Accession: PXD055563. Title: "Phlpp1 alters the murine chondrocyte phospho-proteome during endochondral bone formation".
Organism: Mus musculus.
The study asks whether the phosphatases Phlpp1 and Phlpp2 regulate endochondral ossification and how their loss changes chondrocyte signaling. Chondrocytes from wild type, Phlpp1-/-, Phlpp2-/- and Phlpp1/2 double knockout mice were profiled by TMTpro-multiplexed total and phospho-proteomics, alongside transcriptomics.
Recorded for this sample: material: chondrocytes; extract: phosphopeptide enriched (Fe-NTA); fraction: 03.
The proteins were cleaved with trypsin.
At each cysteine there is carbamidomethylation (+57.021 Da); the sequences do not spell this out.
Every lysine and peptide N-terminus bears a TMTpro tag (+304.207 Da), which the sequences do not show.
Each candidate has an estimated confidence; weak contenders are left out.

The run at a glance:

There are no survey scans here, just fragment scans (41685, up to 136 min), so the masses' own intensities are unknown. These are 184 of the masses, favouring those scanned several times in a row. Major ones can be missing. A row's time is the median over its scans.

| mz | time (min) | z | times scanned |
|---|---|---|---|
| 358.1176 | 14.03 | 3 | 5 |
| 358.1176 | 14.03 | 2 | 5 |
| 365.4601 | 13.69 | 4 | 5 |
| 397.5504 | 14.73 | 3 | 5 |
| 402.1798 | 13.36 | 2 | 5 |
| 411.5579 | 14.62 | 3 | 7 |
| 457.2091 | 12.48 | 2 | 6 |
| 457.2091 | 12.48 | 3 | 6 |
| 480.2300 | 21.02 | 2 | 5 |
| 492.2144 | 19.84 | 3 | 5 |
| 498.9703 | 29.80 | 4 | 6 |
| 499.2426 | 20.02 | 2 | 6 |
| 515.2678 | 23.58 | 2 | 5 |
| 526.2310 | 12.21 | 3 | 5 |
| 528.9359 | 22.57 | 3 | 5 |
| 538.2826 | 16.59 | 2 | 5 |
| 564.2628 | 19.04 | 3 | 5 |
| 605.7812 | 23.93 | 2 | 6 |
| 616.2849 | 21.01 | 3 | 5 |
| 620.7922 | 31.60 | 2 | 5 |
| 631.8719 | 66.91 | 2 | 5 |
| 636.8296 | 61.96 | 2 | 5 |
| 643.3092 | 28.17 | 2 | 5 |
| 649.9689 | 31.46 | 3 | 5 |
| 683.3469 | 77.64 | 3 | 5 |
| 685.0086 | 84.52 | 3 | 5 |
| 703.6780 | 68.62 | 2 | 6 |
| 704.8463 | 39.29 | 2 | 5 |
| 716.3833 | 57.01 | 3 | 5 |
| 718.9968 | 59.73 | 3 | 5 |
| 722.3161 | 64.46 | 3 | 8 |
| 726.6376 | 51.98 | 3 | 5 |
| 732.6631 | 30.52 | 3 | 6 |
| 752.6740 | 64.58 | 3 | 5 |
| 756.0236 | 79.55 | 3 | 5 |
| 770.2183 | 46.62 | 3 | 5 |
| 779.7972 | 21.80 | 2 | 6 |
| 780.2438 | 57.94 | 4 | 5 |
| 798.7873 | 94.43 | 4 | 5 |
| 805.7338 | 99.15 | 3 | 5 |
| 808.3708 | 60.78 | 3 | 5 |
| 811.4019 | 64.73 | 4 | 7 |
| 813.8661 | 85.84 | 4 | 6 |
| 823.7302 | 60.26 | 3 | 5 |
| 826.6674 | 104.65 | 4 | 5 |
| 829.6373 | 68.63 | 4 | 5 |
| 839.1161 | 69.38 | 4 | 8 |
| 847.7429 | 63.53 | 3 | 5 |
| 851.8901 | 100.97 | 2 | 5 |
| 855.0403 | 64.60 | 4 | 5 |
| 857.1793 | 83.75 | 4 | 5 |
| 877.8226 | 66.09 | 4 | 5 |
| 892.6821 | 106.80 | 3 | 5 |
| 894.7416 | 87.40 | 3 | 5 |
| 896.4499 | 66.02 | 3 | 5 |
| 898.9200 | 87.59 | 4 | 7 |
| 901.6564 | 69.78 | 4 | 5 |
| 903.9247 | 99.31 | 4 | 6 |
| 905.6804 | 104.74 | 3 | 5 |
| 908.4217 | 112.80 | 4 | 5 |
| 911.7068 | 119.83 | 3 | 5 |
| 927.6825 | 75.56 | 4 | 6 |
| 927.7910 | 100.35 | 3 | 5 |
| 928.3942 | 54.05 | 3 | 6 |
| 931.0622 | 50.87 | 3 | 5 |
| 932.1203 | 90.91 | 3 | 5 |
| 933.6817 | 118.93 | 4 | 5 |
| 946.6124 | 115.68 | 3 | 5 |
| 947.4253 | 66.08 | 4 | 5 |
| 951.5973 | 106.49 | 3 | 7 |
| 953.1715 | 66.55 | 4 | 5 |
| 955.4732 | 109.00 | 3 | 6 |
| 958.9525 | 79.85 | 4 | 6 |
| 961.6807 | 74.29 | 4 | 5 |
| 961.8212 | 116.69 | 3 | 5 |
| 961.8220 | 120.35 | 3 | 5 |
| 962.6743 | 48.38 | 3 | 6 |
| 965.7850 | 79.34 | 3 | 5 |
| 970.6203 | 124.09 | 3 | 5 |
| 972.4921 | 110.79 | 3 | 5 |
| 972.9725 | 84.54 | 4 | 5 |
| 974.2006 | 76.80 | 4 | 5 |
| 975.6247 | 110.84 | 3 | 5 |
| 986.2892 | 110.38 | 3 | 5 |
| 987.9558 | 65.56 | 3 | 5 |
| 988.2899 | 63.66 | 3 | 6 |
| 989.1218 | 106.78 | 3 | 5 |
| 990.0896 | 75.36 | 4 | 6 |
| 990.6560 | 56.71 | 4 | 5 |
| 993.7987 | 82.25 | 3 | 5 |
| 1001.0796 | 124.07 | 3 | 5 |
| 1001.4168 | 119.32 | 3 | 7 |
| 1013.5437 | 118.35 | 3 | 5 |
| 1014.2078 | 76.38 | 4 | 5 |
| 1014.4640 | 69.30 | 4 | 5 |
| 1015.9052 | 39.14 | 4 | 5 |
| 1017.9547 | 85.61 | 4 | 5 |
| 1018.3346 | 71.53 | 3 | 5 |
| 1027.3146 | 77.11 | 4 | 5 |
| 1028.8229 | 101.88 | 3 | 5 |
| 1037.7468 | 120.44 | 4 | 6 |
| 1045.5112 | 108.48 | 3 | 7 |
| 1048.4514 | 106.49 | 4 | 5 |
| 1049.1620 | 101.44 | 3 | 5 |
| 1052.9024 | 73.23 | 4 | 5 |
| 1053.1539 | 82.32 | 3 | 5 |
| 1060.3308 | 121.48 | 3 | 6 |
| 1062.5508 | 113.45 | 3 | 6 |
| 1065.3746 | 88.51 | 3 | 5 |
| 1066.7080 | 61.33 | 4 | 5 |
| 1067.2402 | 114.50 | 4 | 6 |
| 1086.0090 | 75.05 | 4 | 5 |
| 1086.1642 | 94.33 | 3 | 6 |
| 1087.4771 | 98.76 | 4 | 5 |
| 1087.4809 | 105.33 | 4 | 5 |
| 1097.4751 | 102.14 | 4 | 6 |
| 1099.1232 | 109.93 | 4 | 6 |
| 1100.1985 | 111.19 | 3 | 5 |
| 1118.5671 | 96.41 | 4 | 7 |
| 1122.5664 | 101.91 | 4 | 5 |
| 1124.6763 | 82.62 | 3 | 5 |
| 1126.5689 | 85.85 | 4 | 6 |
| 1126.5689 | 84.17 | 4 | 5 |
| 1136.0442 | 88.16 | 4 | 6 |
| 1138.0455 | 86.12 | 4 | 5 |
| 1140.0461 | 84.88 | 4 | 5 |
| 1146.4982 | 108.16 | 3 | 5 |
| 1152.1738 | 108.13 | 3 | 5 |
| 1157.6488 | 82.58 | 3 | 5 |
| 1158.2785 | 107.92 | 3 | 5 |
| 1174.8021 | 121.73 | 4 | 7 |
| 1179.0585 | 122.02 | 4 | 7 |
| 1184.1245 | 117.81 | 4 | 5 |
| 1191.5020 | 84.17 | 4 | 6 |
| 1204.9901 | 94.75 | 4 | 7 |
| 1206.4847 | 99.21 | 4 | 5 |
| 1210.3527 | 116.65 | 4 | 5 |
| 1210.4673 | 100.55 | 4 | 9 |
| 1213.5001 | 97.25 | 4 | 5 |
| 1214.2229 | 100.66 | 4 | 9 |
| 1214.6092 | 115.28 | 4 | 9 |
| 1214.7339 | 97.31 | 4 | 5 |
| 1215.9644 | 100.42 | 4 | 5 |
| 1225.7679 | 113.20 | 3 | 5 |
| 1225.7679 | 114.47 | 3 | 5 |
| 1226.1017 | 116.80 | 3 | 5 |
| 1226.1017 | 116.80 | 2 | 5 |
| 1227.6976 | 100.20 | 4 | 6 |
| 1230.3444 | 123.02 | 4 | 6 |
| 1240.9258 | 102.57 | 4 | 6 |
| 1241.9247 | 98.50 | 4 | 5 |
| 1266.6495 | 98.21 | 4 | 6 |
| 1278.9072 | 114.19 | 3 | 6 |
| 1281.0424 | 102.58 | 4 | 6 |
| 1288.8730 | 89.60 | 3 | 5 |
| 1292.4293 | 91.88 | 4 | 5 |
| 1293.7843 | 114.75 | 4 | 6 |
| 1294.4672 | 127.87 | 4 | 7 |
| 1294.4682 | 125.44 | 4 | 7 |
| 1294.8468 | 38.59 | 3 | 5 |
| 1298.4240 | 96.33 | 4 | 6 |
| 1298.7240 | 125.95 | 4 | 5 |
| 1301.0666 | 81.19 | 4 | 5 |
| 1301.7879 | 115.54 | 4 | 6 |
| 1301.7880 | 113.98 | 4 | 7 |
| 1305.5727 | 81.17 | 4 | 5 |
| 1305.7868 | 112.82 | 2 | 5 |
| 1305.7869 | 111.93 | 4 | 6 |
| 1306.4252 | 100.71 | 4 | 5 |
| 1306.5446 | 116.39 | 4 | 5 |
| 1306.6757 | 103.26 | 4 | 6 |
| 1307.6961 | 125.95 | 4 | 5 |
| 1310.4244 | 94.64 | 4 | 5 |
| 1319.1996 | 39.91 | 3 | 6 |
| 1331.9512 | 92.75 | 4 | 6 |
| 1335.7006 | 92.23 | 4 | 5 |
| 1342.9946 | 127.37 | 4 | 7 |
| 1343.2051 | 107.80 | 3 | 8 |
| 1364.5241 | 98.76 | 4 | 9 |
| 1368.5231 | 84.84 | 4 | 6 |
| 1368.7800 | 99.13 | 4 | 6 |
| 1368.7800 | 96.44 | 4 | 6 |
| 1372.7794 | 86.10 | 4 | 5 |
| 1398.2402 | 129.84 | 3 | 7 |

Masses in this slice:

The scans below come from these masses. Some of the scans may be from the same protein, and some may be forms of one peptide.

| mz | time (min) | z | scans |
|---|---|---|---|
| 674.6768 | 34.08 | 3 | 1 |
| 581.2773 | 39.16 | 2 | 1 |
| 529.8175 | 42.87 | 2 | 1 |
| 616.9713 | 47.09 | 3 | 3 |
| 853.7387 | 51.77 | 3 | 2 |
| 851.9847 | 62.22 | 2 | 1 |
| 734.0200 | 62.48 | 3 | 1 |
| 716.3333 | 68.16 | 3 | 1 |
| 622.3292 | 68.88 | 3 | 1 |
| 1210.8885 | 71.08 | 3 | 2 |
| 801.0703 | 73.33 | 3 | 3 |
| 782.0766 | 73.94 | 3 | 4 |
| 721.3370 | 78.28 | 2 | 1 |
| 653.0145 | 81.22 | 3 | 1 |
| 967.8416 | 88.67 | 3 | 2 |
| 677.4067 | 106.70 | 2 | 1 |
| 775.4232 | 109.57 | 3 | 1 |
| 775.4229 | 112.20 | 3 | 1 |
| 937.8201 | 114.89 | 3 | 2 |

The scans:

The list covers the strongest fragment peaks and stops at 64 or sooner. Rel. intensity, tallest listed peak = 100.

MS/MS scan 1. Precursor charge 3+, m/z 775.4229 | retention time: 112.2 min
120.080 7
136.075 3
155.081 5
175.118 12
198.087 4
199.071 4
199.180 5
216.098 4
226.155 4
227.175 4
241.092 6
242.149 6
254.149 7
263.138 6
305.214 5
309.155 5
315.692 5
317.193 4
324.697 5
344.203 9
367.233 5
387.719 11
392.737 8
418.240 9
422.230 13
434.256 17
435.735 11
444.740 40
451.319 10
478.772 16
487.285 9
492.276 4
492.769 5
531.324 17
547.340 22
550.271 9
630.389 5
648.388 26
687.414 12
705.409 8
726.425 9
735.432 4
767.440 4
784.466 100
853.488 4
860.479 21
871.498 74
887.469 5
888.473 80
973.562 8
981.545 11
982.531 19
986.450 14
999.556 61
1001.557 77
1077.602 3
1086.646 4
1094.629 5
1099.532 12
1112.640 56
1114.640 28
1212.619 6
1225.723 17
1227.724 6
Top hit: ELTGS(ph)NLLLQSPGVLTAAR
How sure: secure, 99%
Annotation: y1+ 175.118 | y3+ 317.193 | y4+ 418.240 | y5+ 531.324 | y6+ 630.389 | y7+ 687.414 | y8+ 784.466 | y8++ 392.737 | y9+ 871.498 | y10+ 999.556 | y11+ 1112.640 | y12+ 1225.723 | b1+ 434.256 | b2+ 547.340 | b3+ 648.388 | b4+ 705.409 | b6+ 986.450 | b7+ 1099.532 | b8+ 1212.619 | y8-NH3+ 767.440 | y9-H2O+ 853.488 | y10-H2O+ 981.545 | y10-NH3+ 982.531 | y11-H2O+ 1094.629 | b6-H3PO4+ 888.473 | b7-H3PO4+ 1001.557 | b8-H3PO4+ 1114.640 | b9-H3PO4+ 1227.724 | internal PG 155.081 | internal QS-H2O 198.087 | internal LL-CO 199.180 | internal QS 216.098 | internal LL 227.175 | internal LQ 242.149 | internal PGV 254.149 | internal PGVL 367.233 | cleaved tag 305.214

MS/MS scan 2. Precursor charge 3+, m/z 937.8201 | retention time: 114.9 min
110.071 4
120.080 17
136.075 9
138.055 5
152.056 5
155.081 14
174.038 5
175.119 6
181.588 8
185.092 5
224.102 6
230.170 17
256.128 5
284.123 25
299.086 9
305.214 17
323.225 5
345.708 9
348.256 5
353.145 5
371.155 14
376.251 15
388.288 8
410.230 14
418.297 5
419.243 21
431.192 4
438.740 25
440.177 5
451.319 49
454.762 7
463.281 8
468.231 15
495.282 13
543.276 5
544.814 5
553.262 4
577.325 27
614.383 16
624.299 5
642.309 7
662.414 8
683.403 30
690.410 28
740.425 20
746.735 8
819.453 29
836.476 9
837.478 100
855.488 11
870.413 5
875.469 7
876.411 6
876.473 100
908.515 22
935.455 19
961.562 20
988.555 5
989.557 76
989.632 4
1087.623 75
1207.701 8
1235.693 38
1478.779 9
Top hit: ASNLEGLVFPGESSLAPGS(ph)YK
How sure: secure, 99%
Annotation: y1+ 451.319 | y2+ 614.383 | y5+ 935.455 | y5++ 468.231 | b1+ 376.251 | b2+ 463.281 | b3+ 577.325 | b4+ 690.410 | b5+ 819.453 | b6+ 876.473 | b7+ 989.557 | b9+ 1235.693 | y3-H3PO4+ 683.403 | y4-H3PO4+ 740.425 | y5-H3PO4+ 837.478 | y5-H3PO4++ 419.243 | y6-H3PO4+ 908.515 | y6-H3PO4++ 454.762 | y12-H3PO4+ 1478.779 | a1+ 348.256 | a4+ 662.414 | a7+ 961.562 | a9+ 1207.701 | internal PG 155.081 | internal PGE 284.123 | internal PGES 371.155 | internal FPGE 431.192 | F immonium 120.080 | Y immonium 136.075 | cleaved tag 305.214

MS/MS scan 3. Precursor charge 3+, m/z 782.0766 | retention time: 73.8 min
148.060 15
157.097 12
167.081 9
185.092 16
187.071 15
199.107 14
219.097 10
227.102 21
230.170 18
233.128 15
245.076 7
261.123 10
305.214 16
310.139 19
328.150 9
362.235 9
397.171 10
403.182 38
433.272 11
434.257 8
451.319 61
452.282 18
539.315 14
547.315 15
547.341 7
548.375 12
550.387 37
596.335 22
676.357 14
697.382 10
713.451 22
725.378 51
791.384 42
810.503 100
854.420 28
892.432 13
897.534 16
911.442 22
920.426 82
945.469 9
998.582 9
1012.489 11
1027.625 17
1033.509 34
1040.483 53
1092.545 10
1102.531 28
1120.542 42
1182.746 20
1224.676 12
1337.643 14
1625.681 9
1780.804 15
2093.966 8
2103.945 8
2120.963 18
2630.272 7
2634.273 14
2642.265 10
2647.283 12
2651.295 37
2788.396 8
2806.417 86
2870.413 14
Top hit: GANEDELSPETSPYVK
How sure: secure, 99%
Annotation: y1+ 451.319 | y2+ 550.387 | y3+ 713.451 | y4+ 810.503 | y5+ 897.534 | y6+ 998.582 | y8+ 1224.676 | b1+ 362.235 | b2+ 433.272 | b3+ 547.315 | b4+ 676.357 | b5+ 791.384 | b6+ 920.426 | b7+ 1033.509 | b8+ 1120.542 | b8-H2O+ 1102.531 | a6+ 892.432 | a8+ 1092.545 | internal PET-H2O 310.139 | internal PET 328.150 | cleaved tag 305.214

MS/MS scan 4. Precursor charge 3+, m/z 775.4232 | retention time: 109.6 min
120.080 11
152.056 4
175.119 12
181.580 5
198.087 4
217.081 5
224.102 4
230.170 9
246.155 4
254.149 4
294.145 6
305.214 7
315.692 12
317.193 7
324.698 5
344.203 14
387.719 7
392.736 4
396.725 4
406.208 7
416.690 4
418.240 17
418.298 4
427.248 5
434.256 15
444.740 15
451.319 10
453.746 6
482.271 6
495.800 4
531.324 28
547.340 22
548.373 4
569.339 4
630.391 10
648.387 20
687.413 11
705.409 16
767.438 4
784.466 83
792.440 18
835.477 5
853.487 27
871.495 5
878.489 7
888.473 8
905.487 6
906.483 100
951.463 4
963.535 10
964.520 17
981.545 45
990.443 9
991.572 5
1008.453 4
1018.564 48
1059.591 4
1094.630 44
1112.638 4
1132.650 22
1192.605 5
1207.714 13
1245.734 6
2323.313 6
Same precursor as scan 1, but 3 min earlier. A modification may sit on another residue here, which would move the fragments between the two sites. The peaks in common include that scan's y1+, y3+, y4+, y5+, y6+, y7+, y8+ and y8++.
Top hit: ELTGSNLLLQS(ph)PGVLTAAR
How sure: secure, 99%
Annotation: y1+ 175.119 | y2+ 246.155 | y3+ 317.193 | y4+ 418.240 | y5+ 531.324 | y6+ 630.391 | y7+ 687.413 | y8+ 784.466 | y8++ 392.736 | y9+ 951.463 | y11+ 1192.605 | b1+ 434.256 | b2+ 547.340 | b3+ 648.387 | b4+ 705.409 | b5+ 792.440 | b6+ 906.483 | b8+ 1132.650 | b9+ 1245.734 | y8-NH3+ 767.438 | y9-H3PO4+ 853.487 | y9-H3PO4++ 427.248 | y10-H3PO4+ 981.545 | y11-H3PO4+ 1094.630 | y12-H3PO4+ 1207.714 | b6-H2O+ 888.473 | a6+ 878.489 | internal PGV 254.149 | cleaved tag 305.214

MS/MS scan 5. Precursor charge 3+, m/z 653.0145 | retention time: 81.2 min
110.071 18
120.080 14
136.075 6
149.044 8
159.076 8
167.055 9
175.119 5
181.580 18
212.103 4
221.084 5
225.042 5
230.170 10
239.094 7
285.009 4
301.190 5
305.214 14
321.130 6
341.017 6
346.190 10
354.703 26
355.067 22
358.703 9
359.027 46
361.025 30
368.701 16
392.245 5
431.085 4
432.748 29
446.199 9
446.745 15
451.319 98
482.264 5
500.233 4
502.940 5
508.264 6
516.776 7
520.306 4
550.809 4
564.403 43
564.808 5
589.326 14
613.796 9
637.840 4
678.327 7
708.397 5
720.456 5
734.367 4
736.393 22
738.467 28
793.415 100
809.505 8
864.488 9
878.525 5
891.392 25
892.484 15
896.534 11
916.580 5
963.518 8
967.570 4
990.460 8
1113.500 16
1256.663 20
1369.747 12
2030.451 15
Top hit: SQS(ph)FGVASASSIK
How sure: secure, 99%
Annotation: y1+ 451.319 | y2+ 564.403 | y4+ 738.467 | y5+ 809.505 | y6+ 896.534 | y7+ 967.570 | b1+ 392.245 | b2+ 520.306 | b5+ 891.392 | b6+ 990.460 | y4-H2O+ 720.456 | y6-H2O+ 878.525 | b3-H3PO4+ 589.326 | b4-H3PO4+ 736.393 | b5-H3PO4+ 793.415 | b6-H3PO4+ 892.484 | b7-H3PO4+ 963.518 | internal AS 159.076 | F immonium 120.080 | cleaved tag 305.214

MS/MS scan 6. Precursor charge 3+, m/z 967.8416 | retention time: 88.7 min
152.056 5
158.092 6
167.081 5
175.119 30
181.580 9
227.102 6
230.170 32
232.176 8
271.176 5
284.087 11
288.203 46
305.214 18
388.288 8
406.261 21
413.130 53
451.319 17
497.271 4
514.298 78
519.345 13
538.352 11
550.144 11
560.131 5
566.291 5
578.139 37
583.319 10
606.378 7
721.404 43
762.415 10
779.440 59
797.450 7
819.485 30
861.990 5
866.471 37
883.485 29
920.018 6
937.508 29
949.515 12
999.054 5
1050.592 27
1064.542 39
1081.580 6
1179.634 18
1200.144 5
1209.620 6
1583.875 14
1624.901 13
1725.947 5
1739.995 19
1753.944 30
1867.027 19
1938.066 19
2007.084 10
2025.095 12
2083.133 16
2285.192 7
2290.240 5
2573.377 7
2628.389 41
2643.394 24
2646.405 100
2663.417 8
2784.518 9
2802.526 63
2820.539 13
Top hit: TLSDVEDQKELASPVS(ph)PELR
How sure: secure, 98%
Annotation: y1+ 175.119 | y2+ 288.203 | y4+ 514.298 | b1+ 406.261 | b2+ 519.345 | b3+ 606.378 | b4+ 721.404 | b6+ 949.515 | b7+ 1064.542 | b9+ 1624.901 | b10+ 1753.944 | b11+ 1867.027 | b12+ 1938.066 | b13+ 2025.095 | y1-NH3+ 158.092 | y2-NH3+ 271.176 | y4-NH3+ 497.271 | y5-H3PO4+ 583.319 | y7-H3PO4+ 779.440 | y8-H3PO4+ 866.471 | y9-H3PO4+ 937.508 | y10-H3PO4+ 1050.592 | y11-H3PO4+ 1179.634 | y13-H3PO4+ 1739.995 | y16-H3PO4+ 2083.133 | y18-H3PO4+ 2285.192 | b13-H2O+ 2007.084 | b16-H3PO4+ 2290.240 | a10+ 1725.947 | internal PE 227.102 | cleaved tag 305.214

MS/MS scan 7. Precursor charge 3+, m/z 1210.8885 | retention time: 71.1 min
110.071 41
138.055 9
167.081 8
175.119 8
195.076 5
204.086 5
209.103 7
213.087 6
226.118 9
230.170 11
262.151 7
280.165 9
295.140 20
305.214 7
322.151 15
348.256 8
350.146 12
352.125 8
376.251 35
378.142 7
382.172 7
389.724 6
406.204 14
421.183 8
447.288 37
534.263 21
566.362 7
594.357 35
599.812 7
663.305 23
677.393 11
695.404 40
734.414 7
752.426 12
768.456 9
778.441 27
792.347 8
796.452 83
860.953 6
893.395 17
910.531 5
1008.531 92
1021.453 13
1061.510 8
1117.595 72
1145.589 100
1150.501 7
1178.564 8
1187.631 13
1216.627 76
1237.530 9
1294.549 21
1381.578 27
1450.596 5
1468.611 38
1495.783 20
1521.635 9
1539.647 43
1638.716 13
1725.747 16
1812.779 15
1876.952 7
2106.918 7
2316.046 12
Top hit: AAFTTPDHAPLS(ph)PQSSVASSGSEQTEEQGSSR
How sure: secure, 99%
Annotation: y1+ 175.119 | y2+ 262.151 | y4+ 406.204 | y5+ 534.263 | y6+ 663.305 | y7+ 792.347 | y8+ 893.395 | y9+ 1021.453 | y10+ 1150.501 | y11+ 1237.530 | y12+ 1294.549 | y13+ 1381.578 | y14+ 1468.611 | y15+ 1539.647 | y16+ 1638.716 | y17+ 1725.747 | y18+ 1812.779 | b1+ 376.251 | b2+ 447.288 | b3+ 594.357 | b4+ 695.404 | b5+ 796.452 | b7+ 1008.531 | b8+ 1145.589 | b9+ 1216.627 | y14-H2O+ 1450.596 | y15-H2O+ 1521.635 | y21-H3PO4+ 2106.918 | b4-H2O+ 677.393 | b5-H2O+ 778.441 | b9-H2O++ 599.812 | b12-H3PO4+ 1495.783 | b14-H3PO4++ 860.953 | a1+ 348.256 | a3+ 566.362 | a5+ 768.456 | a8+ 1117.595 | internal HA 209.103 | internal PD 213.087 | internal PQ 226.118 | internal PDH 350.146 | internal PLS(ph) 378.142 | internal PDHA 421.183 | H immonium 110.071 | cleaved tag 305.214

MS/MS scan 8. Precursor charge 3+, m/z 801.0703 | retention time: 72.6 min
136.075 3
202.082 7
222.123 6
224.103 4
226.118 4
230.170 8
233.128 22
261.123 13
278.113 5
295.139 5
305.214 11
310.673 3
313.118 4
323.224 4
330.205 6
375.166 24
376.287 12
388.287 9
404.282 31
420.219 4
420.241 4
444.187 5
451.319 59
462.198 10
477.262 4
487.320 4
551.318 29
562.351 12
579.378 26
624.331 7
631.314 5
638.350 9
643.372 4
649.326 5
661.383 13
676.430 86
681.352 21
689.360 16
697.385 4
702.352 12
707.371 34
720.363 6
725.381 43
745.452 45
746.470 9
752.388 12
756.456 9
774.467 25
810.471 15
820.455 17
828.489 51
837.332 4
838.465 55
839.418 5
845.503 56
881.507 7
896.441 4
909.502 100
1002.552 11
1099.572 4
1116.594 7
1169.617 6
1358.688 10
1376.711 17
Top hit: VM(ox)SSLAPYNSSTS(ph)PQK
How sure: probable, 90%
Other contenders: VM(ox)SSLAPYNSS(ph)TSPQK, outside chance, 5%
Annotation (best match): y1+ 451.319 | y2+ 579.378 | y3+ 676.430 | b1+ 404.282 | b2+ 551.318 | b3+ 638.350 | b4+ 725.381 | b5+ 838.465 | b6+ 909.502 | b8+ 1169.617 | y2-NH3+ 562.351 | y3-NH3++ 330.205 | y4-H3PO4+ 745.452 | b2-CH4SO+ 487.320 | b4-CH4SO+ 661.383 | b4-H2O+ 707.371 | b5-CH4SO+ 774.467 | b5-H2O+ 820.455 | b6-CH4SO+ 845.503 | a1+ 376.287 | a4+ 697.385 | a5+ 810.471 | a6+ 881.507 | internal NS 202.082 | internal PQ 226.118 | internal PY-CO 233.128 | internal PY 261.123 | internal YN 278.113 | internal PYN 375.166 | internal PYNS 462.198 | Y immonium 136.075 | cleaved tag 305.214

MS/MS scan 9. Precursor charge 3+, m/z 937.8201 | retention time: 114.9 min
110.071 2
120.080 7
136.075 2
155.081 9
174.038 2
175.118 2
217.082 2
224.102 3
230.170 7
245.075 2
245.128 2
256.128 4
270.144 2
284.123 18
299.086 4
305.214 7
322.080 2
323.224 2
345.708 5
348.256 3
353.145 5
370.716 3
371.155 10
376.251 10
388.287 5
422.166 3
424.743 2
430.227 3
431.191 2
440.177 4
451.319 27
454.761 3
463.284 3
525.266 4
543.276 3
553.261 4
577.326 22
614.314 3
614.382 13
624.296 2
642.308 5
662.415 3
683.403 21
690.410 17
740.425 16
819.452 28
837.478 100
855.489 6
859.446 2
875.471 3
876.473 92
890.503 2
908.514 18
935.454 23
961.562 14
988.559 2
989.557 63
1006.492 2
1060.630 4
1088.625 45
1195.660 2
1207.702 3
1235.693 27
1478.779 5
The same precursor as scan 2 and at about the same time. Recurring here: that scan's b4+, b5+, b6+, b7+, b9+, y1+, y2+ and y5+.
Top hit: ASNLEGLVFPGESSLAPGS(ph)YK
How sure: secure, 99%
Annotation: y1+ 451.319 | y2+ 614.382 | y5+ 935.454 | y6+ 1006.492 | b1+ 376.251 | b2+ 463.284 | b3+ 577.326 | b4+ 690.410 | b5+ 819.452 | b6+ 876.473 | b7+ 989.557 | b8+ 1088.625 | b9+ 1235.693 | y3-H3PO4+ 683.403 | y4-H3PO4+ 740.425 | y4-H3PO4++ 370.716 | y5-H3PO4+ 837.478 | y6-H3PO4+ 908.514 | y6-H3PO4++ 454.761 | y9-H3PO4+ 1195.660 | y12-H3PO4+ 1478.779 | b6-NH3+ 859.446 | a1+ 348.256 | a4+ 662.415 | a7+ 961.562 | a8+ 1060.630 | a9+ 1207.702 | internal PG 155.081 | internal ES 217.082 | internal FP 245.128 | internal PGE 284.123 | internal PGS(ph) 322.080 | internal PGES 371.155 | internal FPGE 431.191 | F immonium 120.080 | Y immonium 136.075 | cleaved tag 305.214

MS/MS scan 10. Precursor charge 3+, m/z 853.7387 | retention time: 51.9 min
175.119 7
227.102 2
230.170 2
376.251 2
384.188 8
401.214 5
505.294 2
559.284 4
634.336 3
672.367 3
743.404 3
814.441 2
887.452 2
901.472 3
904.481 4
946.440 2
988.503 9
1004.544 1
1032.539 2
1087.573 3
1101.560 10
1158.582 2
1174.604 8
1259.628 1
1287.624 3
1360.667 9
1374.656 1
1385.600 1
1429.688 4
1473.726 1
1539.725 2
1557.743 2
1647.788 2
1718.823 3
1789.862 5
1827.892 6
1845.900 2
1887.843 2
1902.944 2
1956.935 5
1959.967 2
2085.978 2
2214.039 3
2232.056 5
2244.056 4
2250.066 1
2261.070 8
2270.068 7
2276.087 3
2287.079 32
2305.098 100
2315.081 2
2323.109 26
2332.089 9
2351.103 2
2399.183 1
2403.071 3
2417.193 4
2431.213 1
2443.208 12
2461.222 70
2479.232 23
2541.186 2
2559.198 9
Top hit: AEEGGRQS(ph)GESVSSAALGTPER
How sure: secure, 99%
Annotation: y1+ 175.119 | y3+ 401.214 | y5+ 559.284 | y6+ 672.367 | y7+ 743.404 | y8+ 814.441 | y9+ 901.472 | y10+ 988.503 | y11+ 1087.573 | y12+ 1174.604 | y14+ 1360.667 | b1+ 376.251 | b2+ 505.294 | b3+ 634.336 | b6+ 904.481 | b7+ 1032.539 | b10+ 1385.600 | b16+ 1887.843 | y3-NH3+ 384.188 | y15-H3PO4+ 1429.688 | y16-H3PO4+ 1557.743 | y19-H3PO4+ 1827.892 | y20-H3PO4+ 1956.935 | y21-H3PO4+ 2085.978 | b6-NH3+ 887.452 | b8-H3PO4+ 1101.560 | b9-H3PO4+ 1158.582 | b10-H3PO4+ 1287.624 | b11-H3PO4+ 1374.656 | b12-H3PO4+ 1473.726 | b14-H3PO4+ 1647.788 | b15-H3PO4+ 1718.823 | b16-H3PO4+ 1789.862 | b17-H3PO4+ 1902.944 | b18-H3PO4+ 1959.967 | a7+ 1004.544 | parent+ 2559.198

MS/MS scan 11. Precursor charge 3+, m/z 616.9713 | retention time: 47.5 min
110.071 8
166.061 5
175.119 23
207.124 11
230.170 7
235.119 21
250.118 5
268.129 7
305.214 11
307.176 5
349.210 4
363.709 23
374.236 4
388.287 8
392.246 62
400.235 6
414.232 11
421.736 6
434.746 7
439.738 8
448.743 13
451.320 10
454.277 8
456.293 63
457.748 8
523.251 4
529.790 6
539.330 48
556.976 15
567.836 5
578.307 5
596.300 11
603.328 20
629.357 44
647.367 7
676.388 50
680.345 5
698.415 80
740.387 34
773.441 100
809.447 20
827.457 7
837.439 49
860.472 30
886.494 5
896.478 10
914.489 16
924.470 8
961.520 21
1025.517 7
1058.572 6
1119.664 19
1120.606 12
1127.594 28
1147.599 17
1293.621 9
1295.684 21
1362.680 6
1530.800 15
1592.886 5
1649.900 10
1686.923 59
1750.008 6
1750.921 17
Top hit: SPAS(ph)PTSPHM(ox)PALR
How sure: secure, 98%
Annotation: y1+ 175.119 | y4+ 456.293 | y5+ 603.328 | y6+ 740.387 | y7+ 837.439 | y8+ 924.470 | y9+ 1025.517 | b1+ 392.246 | y5-CH4SO+ 539.330 | y6-CH4SO+ 676.388 | y7-CH4SO+ 773.441 | y8-CH4SO+ 860.472 | y9-CH4SO+ 961.520 | y10-CH4SO+ 1058.572 | y11-H3PO4++ 596.300 | y13-H3PO4++ 680.345 | b4-H3PO4+ 629.357 | b6-H3PO4+ 827.457 | b7-H3PO4+ 914.489 | H immonium 110.071 | cleaved tag 305.214

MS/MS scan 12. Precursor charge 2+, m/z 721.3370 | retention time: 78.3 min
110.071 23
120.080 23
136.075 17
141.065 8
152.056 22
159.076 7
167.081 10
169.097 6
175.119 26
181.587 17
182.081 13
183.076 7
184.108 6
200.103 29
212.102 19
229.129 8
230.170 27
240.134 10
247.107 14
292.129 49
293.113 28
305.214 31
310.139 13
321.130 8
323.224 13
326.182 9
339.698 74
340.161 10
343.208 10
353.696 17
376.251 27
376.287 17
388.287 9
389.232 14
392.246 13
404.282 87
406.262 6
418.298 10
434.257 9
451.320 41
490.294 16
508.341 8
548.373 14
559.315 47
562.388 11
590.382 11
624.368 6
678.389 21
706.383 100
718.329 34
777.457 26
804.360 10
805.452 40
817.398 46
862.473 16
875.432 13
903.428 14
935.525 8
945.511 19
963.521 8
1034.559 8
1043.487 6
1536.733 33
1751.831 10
Top hit: ANS(ph)FVGTAQY
How sure: secure, 99%
Annotation: y1+ 182.081 | y2+ 310.139 | b1+ 376.251 | b2+ 490.294 | b4+ 804.360 | b5+ 903.428 | y2-H2O+ 292.129 | y2-NH3+ 293.113 | b3-H3PO4+ 559.315 | b4-H3PO4+ 706.383 | b5-H3PO4+ 805.452 | b6-H3PO4+ 862.473 | b7-H3PO4+ 963.521 | b7-H2O+ 1043.487 | b8-H3PO4+ 1034.559 | a5+ 875.432 | F immonium 120.080 | Y immonium 136.075 | cleaved tag 305.214

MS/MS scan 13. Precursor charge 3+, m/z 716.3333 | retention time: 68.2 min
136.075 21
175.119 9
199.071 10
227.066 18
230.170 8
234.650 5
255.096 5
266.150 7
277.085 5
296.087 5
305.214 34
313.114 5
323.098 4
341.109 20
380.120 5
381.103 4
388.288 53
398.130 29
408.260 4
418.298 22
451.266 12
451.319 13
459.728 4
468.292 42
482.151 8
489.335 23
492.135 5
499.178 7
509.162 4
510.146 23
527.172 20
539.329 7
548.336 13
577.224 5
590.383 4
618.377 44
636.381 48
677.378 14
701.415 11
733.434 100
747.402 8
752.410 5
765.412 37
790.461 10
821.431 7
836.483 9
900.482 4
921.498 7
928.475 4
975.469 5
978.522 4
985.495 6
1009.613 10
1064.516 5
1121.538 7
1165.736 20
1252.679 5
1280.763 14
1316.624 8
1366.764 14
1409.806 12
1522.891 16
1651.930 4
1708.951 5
Top hit: LAEM(ox)YGGGES(ph)DKDA
How sure: secure, 99%
Annotation: y4+ 752.410 | b1+ 418.298 | b2+ 489.335 | b3+ 618.377 | b4+ 765.412 | b5+ 928.475 | b6+ 985.495 | y5-H3PO4+ 821.431 | y8-H3PO4+ 1064.516 | y9-H3PO4+ 1121.538 | b4-CH4SO+ 701.415 | b4-H2O+ 747.402 | b6-CH4SO+ 921.498 | b7-CH4SO+ 978.522 | a3+ 590.383 | a5+ 900.482 | Y immonium 136.075 | cleaved tag 305.214

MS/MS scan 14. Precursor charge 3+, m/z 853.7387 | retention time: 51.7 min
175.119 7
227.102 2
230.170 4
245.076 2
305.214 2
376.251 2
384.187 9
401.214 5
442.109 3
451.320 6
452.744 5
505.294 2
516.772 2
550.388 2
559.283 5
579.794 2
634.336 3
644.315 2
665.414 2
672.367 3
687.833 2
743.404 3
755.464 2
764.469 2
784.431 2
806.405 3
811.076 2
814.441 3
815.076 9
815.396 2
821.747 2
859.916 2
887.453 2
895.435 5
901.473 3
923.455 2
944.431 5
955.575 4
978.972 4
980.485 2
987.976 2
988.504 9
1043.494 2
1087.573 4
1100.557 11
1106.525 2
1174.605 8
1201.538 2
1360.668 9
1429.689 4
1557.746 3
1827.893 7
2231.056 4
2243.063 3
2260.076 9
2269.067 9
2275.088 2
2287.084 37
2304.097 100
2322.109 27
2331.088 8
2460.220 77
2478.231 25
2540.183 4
Same precursor as scan 10 and at about the same time. Recurring here: scan 10's y6+, y7+, y8+, y9+, y10+, y11+, y12+ and y14+.
Top hit: AEEGGRQS(ph)GESVSSAALGTPER
How sure: secure, 99%
Annotation: y1+ 175.119 | y3+ 401.214 | y5+ 559.283 | y6+ 672.367 | y7+ 743.404 | y8+ 814.441 | y9+ 901.473 | y10+ 988.504 | y11+ 1087.573 | y12+ 1174.605 | y14+ 1360.668 | b1+ 376.251 | b2+ 505.294 | b3+ 634.336 | b6++ 452.744 | b7++ 516.772 | b16++ 944.431 | y3-NH3+ 384.187 | y15-H3PO4+ 1429.689 | y16-H3PO4+ 1557.746 | y19-H3PO4+ 1827.893 | y20-H3PO4++ 978.972 | y21-H3PO4++ 1043.494 | b6-NH3+ 887.453 | b9-H3PO4++ 579.794 | b10-H3PO4++ 644.315 | b11-H3PO4++ 687.833 | b15-H3PO4++ 859.916 | b16-H3PO4++ 895.435 | b18-H3PO4++ 980.485 | cleaved tag 305.214

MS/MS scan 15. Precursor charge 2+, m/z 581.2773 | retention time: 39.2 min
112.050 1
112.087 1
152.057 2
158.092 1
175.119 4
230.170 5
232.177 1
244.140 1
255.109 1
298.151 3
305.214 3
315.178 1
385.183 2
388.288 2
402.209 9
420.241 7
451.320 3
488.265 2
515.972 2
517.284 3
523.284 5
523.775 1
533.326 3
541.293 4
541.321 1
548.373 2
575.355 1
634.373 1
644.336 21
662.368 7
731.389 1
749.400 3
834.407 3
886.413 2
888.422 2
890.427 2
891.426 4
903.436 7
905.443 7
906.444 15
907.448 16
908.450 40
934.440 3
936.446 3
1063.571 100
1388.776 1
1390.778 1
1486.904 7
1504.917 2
Top hit: DLESAS(ph)R
How sure: probable, 85%
Other contenders: DLES(ph)ASR, outside chance, 10%
Annotation (best match): y1+ 175.119 | b1+ 420.241 | b2+ 533.326 | b3+ 662.368 | b4+ 749.400 | y1-NH3+ 158.092 | y2-H3PO4+ 244.140 | y3-H3PO4+ 315.178 | y4-H3PO4+ 402.209 | y6-H3PO4+ 644.336 | b4-H2O+ 731.389 | a3+ 634.373 | R-NH3 immonium 112.087 | cleaved tag 305.214

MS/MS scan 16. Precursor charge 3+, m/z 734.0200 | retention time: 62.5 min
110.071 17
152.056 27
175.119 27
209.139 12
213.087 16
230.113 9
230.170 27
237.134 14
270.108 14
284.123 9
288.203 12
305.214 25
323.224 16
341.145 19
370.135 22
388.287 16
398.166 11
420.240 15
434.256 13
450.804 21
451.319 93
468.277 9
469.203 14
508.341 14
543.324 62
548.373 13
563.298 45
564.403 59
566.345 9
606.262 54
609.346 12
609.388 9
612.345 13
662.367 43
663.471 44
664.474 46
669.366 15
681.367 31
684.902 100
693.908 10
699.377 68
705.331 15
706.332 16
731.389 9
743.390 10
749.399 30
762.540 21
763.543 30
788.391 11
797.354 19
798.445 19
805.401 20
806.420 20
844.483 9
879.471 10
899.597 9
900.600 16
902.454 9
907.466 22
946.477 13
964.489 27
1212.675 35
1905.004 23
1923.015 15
Top hit: EEVSGTGPDQVSS(ph)PASLR
How sure: probable, 95%
Annotation: y1+ 175.119 | y2+ 288.203 | y5+ 543.324 | y7+ 797.354 | b1+ 434.256 | b2+ 563.298 | b3+ 662.367 | b4+ 749.399 | b5+ 806.420 | b6+ 907.466 | b7+ 964.489 | y6-H3PO4+ 612.345 | y7-H3PO4+ 699.377 | y8-H3PO4+ 798.445 | b4-H2O+ 731.389 | b7-H2O+ 946.477 | a6+ 879.471 | internal GPD 270.108 | internal PDQ 341.145 | internal GPDQ 398.166 | cleaved tag 305.214

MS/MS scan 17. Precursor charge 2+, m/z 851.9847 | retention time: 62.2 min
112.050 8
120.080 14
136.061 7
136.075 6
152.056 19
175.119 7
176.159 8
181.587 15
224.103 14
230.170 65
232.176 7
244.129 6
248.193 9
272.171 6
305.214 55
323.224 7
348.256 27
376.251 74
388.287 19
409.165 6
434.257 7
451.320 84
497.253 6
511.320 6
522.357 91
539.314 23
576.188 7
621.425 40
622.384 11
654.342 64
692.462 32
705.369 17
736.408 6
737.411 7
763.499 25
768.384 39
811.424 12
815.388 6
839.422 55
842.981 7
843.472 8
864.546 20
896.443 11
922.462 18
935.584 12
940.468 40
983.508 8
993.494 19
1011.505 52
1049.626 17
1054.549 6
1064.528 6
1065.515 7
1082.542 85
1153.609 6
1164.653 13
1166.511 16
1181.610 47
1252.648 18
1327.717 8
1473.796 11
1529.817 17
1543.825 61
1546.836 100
Top hit: none found

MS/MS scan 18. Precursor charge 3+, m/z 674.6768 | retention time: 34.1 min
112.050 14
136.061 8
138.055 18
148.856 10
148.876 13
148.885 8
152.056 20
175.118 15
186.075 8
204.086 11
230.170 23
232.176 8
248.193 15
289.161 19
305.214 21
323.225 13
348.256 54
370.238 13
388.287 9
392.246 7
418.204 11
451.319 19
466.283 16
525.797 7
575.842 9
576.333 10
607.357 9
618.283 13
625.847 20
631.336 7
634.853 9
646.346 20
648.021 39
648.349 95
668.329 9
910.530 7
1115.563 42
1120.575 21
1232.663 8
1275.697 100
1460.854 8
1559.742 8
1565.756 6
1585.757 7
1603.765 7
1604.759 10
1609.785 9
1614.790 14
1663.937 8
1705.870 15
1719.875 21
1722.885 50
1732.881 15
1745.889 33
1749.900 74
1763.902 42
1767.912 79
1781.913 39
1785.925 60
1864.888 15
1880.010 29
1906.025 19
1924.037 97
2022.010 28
Top hit: SSTS(ph)PQKAEEGGR
How sure: uncertain, 50%
Other contenders: SS(ph)TSPQKAEEGGR, outside chance, 20%; anything else, outside chance, 30%
Annotation (best match): y1+ 175.118 | y3+ 289.161 | y4+ 418.204 | y6+ 618.283 | y7++ 525.797 | y9+ 1275.697 | b1+ 392.246 | parent+ 2022.010 | cleaved tag 305.214

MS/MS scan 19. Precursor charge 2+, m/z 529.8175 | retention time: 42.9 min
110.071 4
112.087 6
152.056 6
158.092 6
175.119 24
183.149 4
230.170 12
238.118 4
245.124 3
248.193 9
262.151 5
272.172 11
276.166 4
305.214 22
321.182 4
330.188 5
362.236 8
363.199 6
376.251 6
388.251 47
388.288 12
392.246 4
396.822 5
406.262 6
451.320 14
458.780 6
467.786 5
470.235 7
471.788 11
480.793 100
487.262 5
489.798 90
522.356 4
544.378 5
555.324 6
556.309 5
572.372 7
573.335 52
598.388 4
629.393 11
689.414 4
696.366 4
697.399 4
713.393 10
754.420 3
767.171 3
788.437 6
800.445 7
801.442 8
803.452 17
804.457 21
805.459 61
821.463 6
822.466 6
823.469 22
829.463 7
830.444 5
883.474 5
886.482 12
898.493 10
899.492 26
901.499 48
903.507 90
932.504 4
Top hit: GPIGPTGR
How sure: probable, 90%
Annotation: y1+ 175.119 | y5+ 487.262 | y7+ 697.399 | b1+ 362.236 | b3+ 572.372 | b4+ 629.393 | y1-NH3+ 158.092 | y5-NH3+ 470.235 | a3+ 544.378 | R-NH3 immonium 112.087 | cleaved tag 305.214

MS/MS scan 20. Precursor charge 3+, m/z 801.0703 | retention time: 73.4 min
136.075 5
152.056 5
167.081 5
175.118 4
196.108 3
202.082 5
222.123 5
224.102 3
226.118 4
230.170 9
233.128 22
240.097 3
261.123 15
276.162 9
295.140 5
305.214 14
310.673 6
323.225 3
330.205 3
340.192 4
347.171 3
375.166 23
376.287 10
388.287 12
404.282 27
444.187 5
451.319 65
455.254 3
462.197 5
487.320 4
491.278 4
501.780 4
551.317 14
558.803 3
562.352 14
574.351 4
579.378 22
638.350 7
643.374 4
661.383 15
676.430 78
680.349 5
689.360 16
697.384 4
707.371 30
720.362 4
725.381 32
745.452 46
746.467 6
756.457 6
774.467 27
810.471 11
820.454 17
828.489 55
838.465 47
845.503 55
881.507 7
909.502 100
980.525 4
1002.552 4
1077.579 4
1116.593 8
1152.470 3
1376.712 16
The same precursor as scan 8. Recurring here: that scan's b2+, b3+, b4+, b5+, b6+, y1+, y2+ and y3+.
Top hit: VM(ox)SSLAPYNSSTS(ph)PQK
How sure: probable, 85%
Other contenders: VM(ox)SSLAPYNSS(ph)TSPQK, outside chance, 5%
Annotation (best match): y1+ 451.319 | y2+ 579.378 | y3+ 676.430 | b1+ 404.282 | b2+ 551.317 | b3+ 638.350 | b4+ 725.381 | b5+ 838.465 | b6+ 909.502 | y2-NH3+ 562.352 | y3-NH3++ 330.205 | y4-H3PO4+ 745.452 | b2-CH4SO+ 487.320 | b3-CH4SO+ 574.351 | b4-CH4SO+ 661.383 | b4-H2O+ 707.371 | b5-CH4SO+ 774.467 | b5-H2O+ 820.454 | b6-CH4SO+ 845.503 | a1+ 376.287 | a4+ 697.384 | a5+ 810.471 | a6+ 881.507 | internal NS 202.082 | internal PQ 226.118 | internal PY-CO 233.128 | internal PY 261.123 | internal PYN 375.166 | internal PYNS 462.197 | Y immonium 136.075 | cleaved tag 305.214

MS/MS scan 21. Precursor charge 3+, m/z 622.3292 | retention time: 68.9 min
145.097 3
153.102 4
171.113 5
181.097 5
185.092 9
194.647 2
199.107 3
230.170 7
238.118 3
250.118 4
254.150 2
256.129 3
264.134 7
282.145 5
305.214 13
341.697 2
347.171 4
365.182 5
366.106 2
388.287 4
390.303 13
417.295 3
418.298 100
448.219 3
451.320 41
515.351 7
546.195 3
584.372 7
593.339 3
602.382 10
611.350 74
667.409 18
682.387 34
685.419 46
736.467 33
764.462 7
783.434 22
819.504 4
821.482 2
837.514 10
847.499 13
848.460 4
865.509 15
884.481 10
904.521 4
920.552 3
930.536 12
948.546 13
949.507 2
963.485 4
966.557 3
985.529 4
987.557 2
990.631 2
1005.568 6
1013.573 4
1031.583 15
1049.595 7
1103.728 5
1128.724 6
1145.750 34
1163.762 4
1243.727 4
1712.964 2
Top hit: LPST(ph)PTTTACK
How sure: secure, 98%
Annotation: y1+ 451.320 | y2+ 611.350 | y3+ 682.387 | y3++ 341.697 | y4+ 783.434 | y5+ 884.481 | y6+ 985.529 | b1+ 418.298 | b2+ 515.351 | b3+ 602.382 | y2-H2O+ 593.339 | b3-H2O+ 584.372 | b4-H3PO4+ 685.419 | b6-H2O+ 963.485 | a1+ 390.303 | internal PT-CO 171.113 | internal PT-H2O 181.097 | internal PS 185.092 | internal PT 199.107 | internal PST(ph) 366.106 | cleaved tag 305.214

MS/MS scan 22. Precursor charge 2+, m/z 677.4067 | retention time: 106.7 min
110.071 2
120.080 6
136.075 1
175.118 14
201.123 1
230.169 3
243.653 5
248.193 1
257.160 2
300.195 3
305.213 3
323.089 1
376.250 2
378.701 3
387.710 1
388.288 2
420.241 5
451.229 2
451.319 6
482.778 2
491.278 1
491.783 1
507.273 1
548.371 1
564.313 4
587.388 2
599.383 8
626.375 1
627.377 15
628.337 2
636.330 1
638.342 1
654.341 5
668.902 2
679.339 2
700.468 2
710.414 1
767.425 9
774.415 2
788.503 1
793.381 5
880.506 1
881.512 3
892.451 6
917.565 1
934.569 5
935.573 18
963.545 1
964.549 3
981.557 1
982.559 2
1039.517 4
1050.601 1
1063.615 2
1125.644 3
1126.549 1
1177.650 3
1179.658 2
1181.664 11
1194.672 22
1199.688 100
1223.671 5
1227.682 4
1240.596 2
Top hit: DFSLLTVVR
How sure: secure, 98%
Annotation: y1+ 175.118 | y5+ 587.388 | y6+ 700.468 | y8+ 934.569 | b1+ 420.241 | b3+ 654.341 | b4+ 767.425 | b5+ 880.506 | b6+ 981.557 | y2-NH3+ 257.160 | b3-H2O+ 636.330 | b6-H2O+ 963.545 | F immonium 120.080 | cleaved tag 305.213

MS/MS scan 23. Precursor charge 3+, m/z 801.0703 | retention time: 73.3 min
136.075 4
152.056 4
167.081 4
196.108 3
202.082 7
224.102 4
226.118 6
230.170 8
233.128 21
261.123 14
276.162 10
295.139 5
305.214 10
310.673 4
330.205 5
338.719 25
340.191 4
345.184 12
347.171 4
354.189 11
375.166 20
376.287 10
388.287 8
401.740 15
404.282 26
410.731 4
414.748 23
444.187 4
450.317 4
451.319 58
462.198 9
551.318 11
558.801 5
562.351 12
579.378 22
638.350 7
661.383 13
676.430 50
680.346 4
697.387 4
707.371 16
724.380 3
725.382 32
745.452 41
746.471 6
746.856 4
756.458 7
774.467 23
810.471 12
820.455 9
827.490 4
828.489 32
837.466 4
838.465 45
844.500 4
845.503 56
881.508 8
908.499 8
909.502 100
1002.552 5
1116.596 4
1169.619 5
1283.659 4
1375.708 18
The same precursor as scan 8. The peaks in common include that scan's b3+, b4+, b5+, b6+, b8+, y1+, y2+ and y3+.
Top hit: VM(ox)SSLAPYNSSTS(ph)PQK
How sure: probable, 90%
Annotation: y1+ 451.319 | y2+ 579.378 | y3+ 676.430 | y3++ 338.719 | y10++ 746.856 | b1+ 404.282 | b2+ 551.318 | b3+ 638.350 | b4+ 725.382 | b5+ 838.465 | b6+ 909.502 | b8+ 1169.619 | b9+ 1283.659 | y2-NH3+ 562.351 | y3-NH3++ 330.205 | y4-H3PO4+ 745.452 | b4-CH4SO+ 661.383 | b4-H2O+ 707.371 | b5-CH4SO+ 774.467 | b5-H2O+ 820.455 | b6-CH4SO+ 845.503 | a1+ 376.287 | a4+ 697.387 | a5+ 810.471 | a6+ 881.508 | internal NS 202.082 | internal PQ 226.118 | internal PY-CO 233.128 | internal PY 261.123 | internal PYN 375.166 | internal PYNS 462.198 | Y immonium 136.075 | cleaved tag 305.214

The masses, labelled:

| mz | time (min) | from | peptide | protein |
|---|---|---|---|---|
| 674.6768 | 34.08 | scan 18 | SSTS(ph)PQKAEEGGR (uncertain) | Sox5, if the peptide is right |
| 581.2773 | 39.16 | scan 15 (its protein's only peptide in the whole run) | DLESAS(ph)R (site uncertain) | Syne1 (rests on one peptide) |
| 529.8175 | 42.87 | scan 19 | GPIGPTGR | Col11a2 |
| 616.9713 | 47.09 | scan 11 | SPAS(ph)PTSPHM(ox)PALR | Sox5 |
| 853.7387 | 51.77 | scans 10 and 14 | AEEGGRQS(ph)GESVSSAALGTPER | Sox5 |
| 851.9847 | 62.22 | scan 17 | unlabelled | - |
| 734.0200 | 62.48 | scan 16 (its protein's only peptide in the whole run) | EEVSGTGPDQVSS(ph)PASLR | Atg16l2 (rests on one peptide) |
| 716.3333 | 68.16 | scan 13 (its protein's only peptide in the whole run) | LAEM(ox)YGGGES(ph)DKDA | Cdh10 (rests on one peptide) |
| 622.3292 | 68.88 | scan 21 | LPST(ph)PTTTACK | Larp4b |
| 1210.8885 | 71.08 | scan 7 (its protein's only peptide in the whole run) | AAFTTPDHAPLS(ph)PQSSVASSGSEQTEEQGSSR | Samd4b (rests on one peptide) |
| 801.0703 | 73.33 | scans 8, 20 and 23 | VM(ox)SSLAPYNSSTS(ph)PQK | Sox5 |
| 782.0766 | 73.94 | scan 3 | GANEDELSPETSPYVK | Col11a2 |
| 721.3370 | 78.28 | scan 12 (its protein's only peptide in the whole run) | ANS(ph)FVGTAQY | Pdpk1 (rests on one peptide) |
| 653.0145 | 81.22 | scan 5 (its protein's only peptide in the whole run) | SQS(ph)FGVASASSIK | Smtnl2 (rests on one peptide) |
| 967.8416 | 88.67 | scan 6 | TLSDVEDQKELASPVS(ph)PELR | Ubr4 |
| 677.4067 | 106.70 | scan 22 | DFSLLTVVR | Col11a2 |
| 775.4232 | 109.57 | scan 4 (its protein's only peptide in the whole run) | ELTGSNLLLQS(ph)PGVLTAAR | Evi2a (rests on one peptide) |
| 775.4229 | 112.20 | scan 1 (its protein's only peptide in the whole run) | ELTGS(ph)NLLLQSPGVLTAAR | Evi2a (rests on one peptide) |
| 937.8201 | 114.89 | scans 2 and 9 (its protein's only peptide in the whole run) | ASNLEGLVFPGESSLAPGS(ph)YK | Unk (rests on one peptide) |

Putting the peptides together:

- Scans 3, 19 and 22: 3 peptides of Collagen alpha-2(XI) chain (Col11a2, Q64739). These scans cover residues 83-91, 1054-1061 and 1668-1683 of its 1736 residues.
- Scans 8, 10, 11, 14, 20 and 23: 3 peptides of SRY (sex determining region Y)-box 5 (Sox5, B2KFM9). These scans cover residues 97-134 and 408-421 of its 763 residues. Scan 18 may belong here too.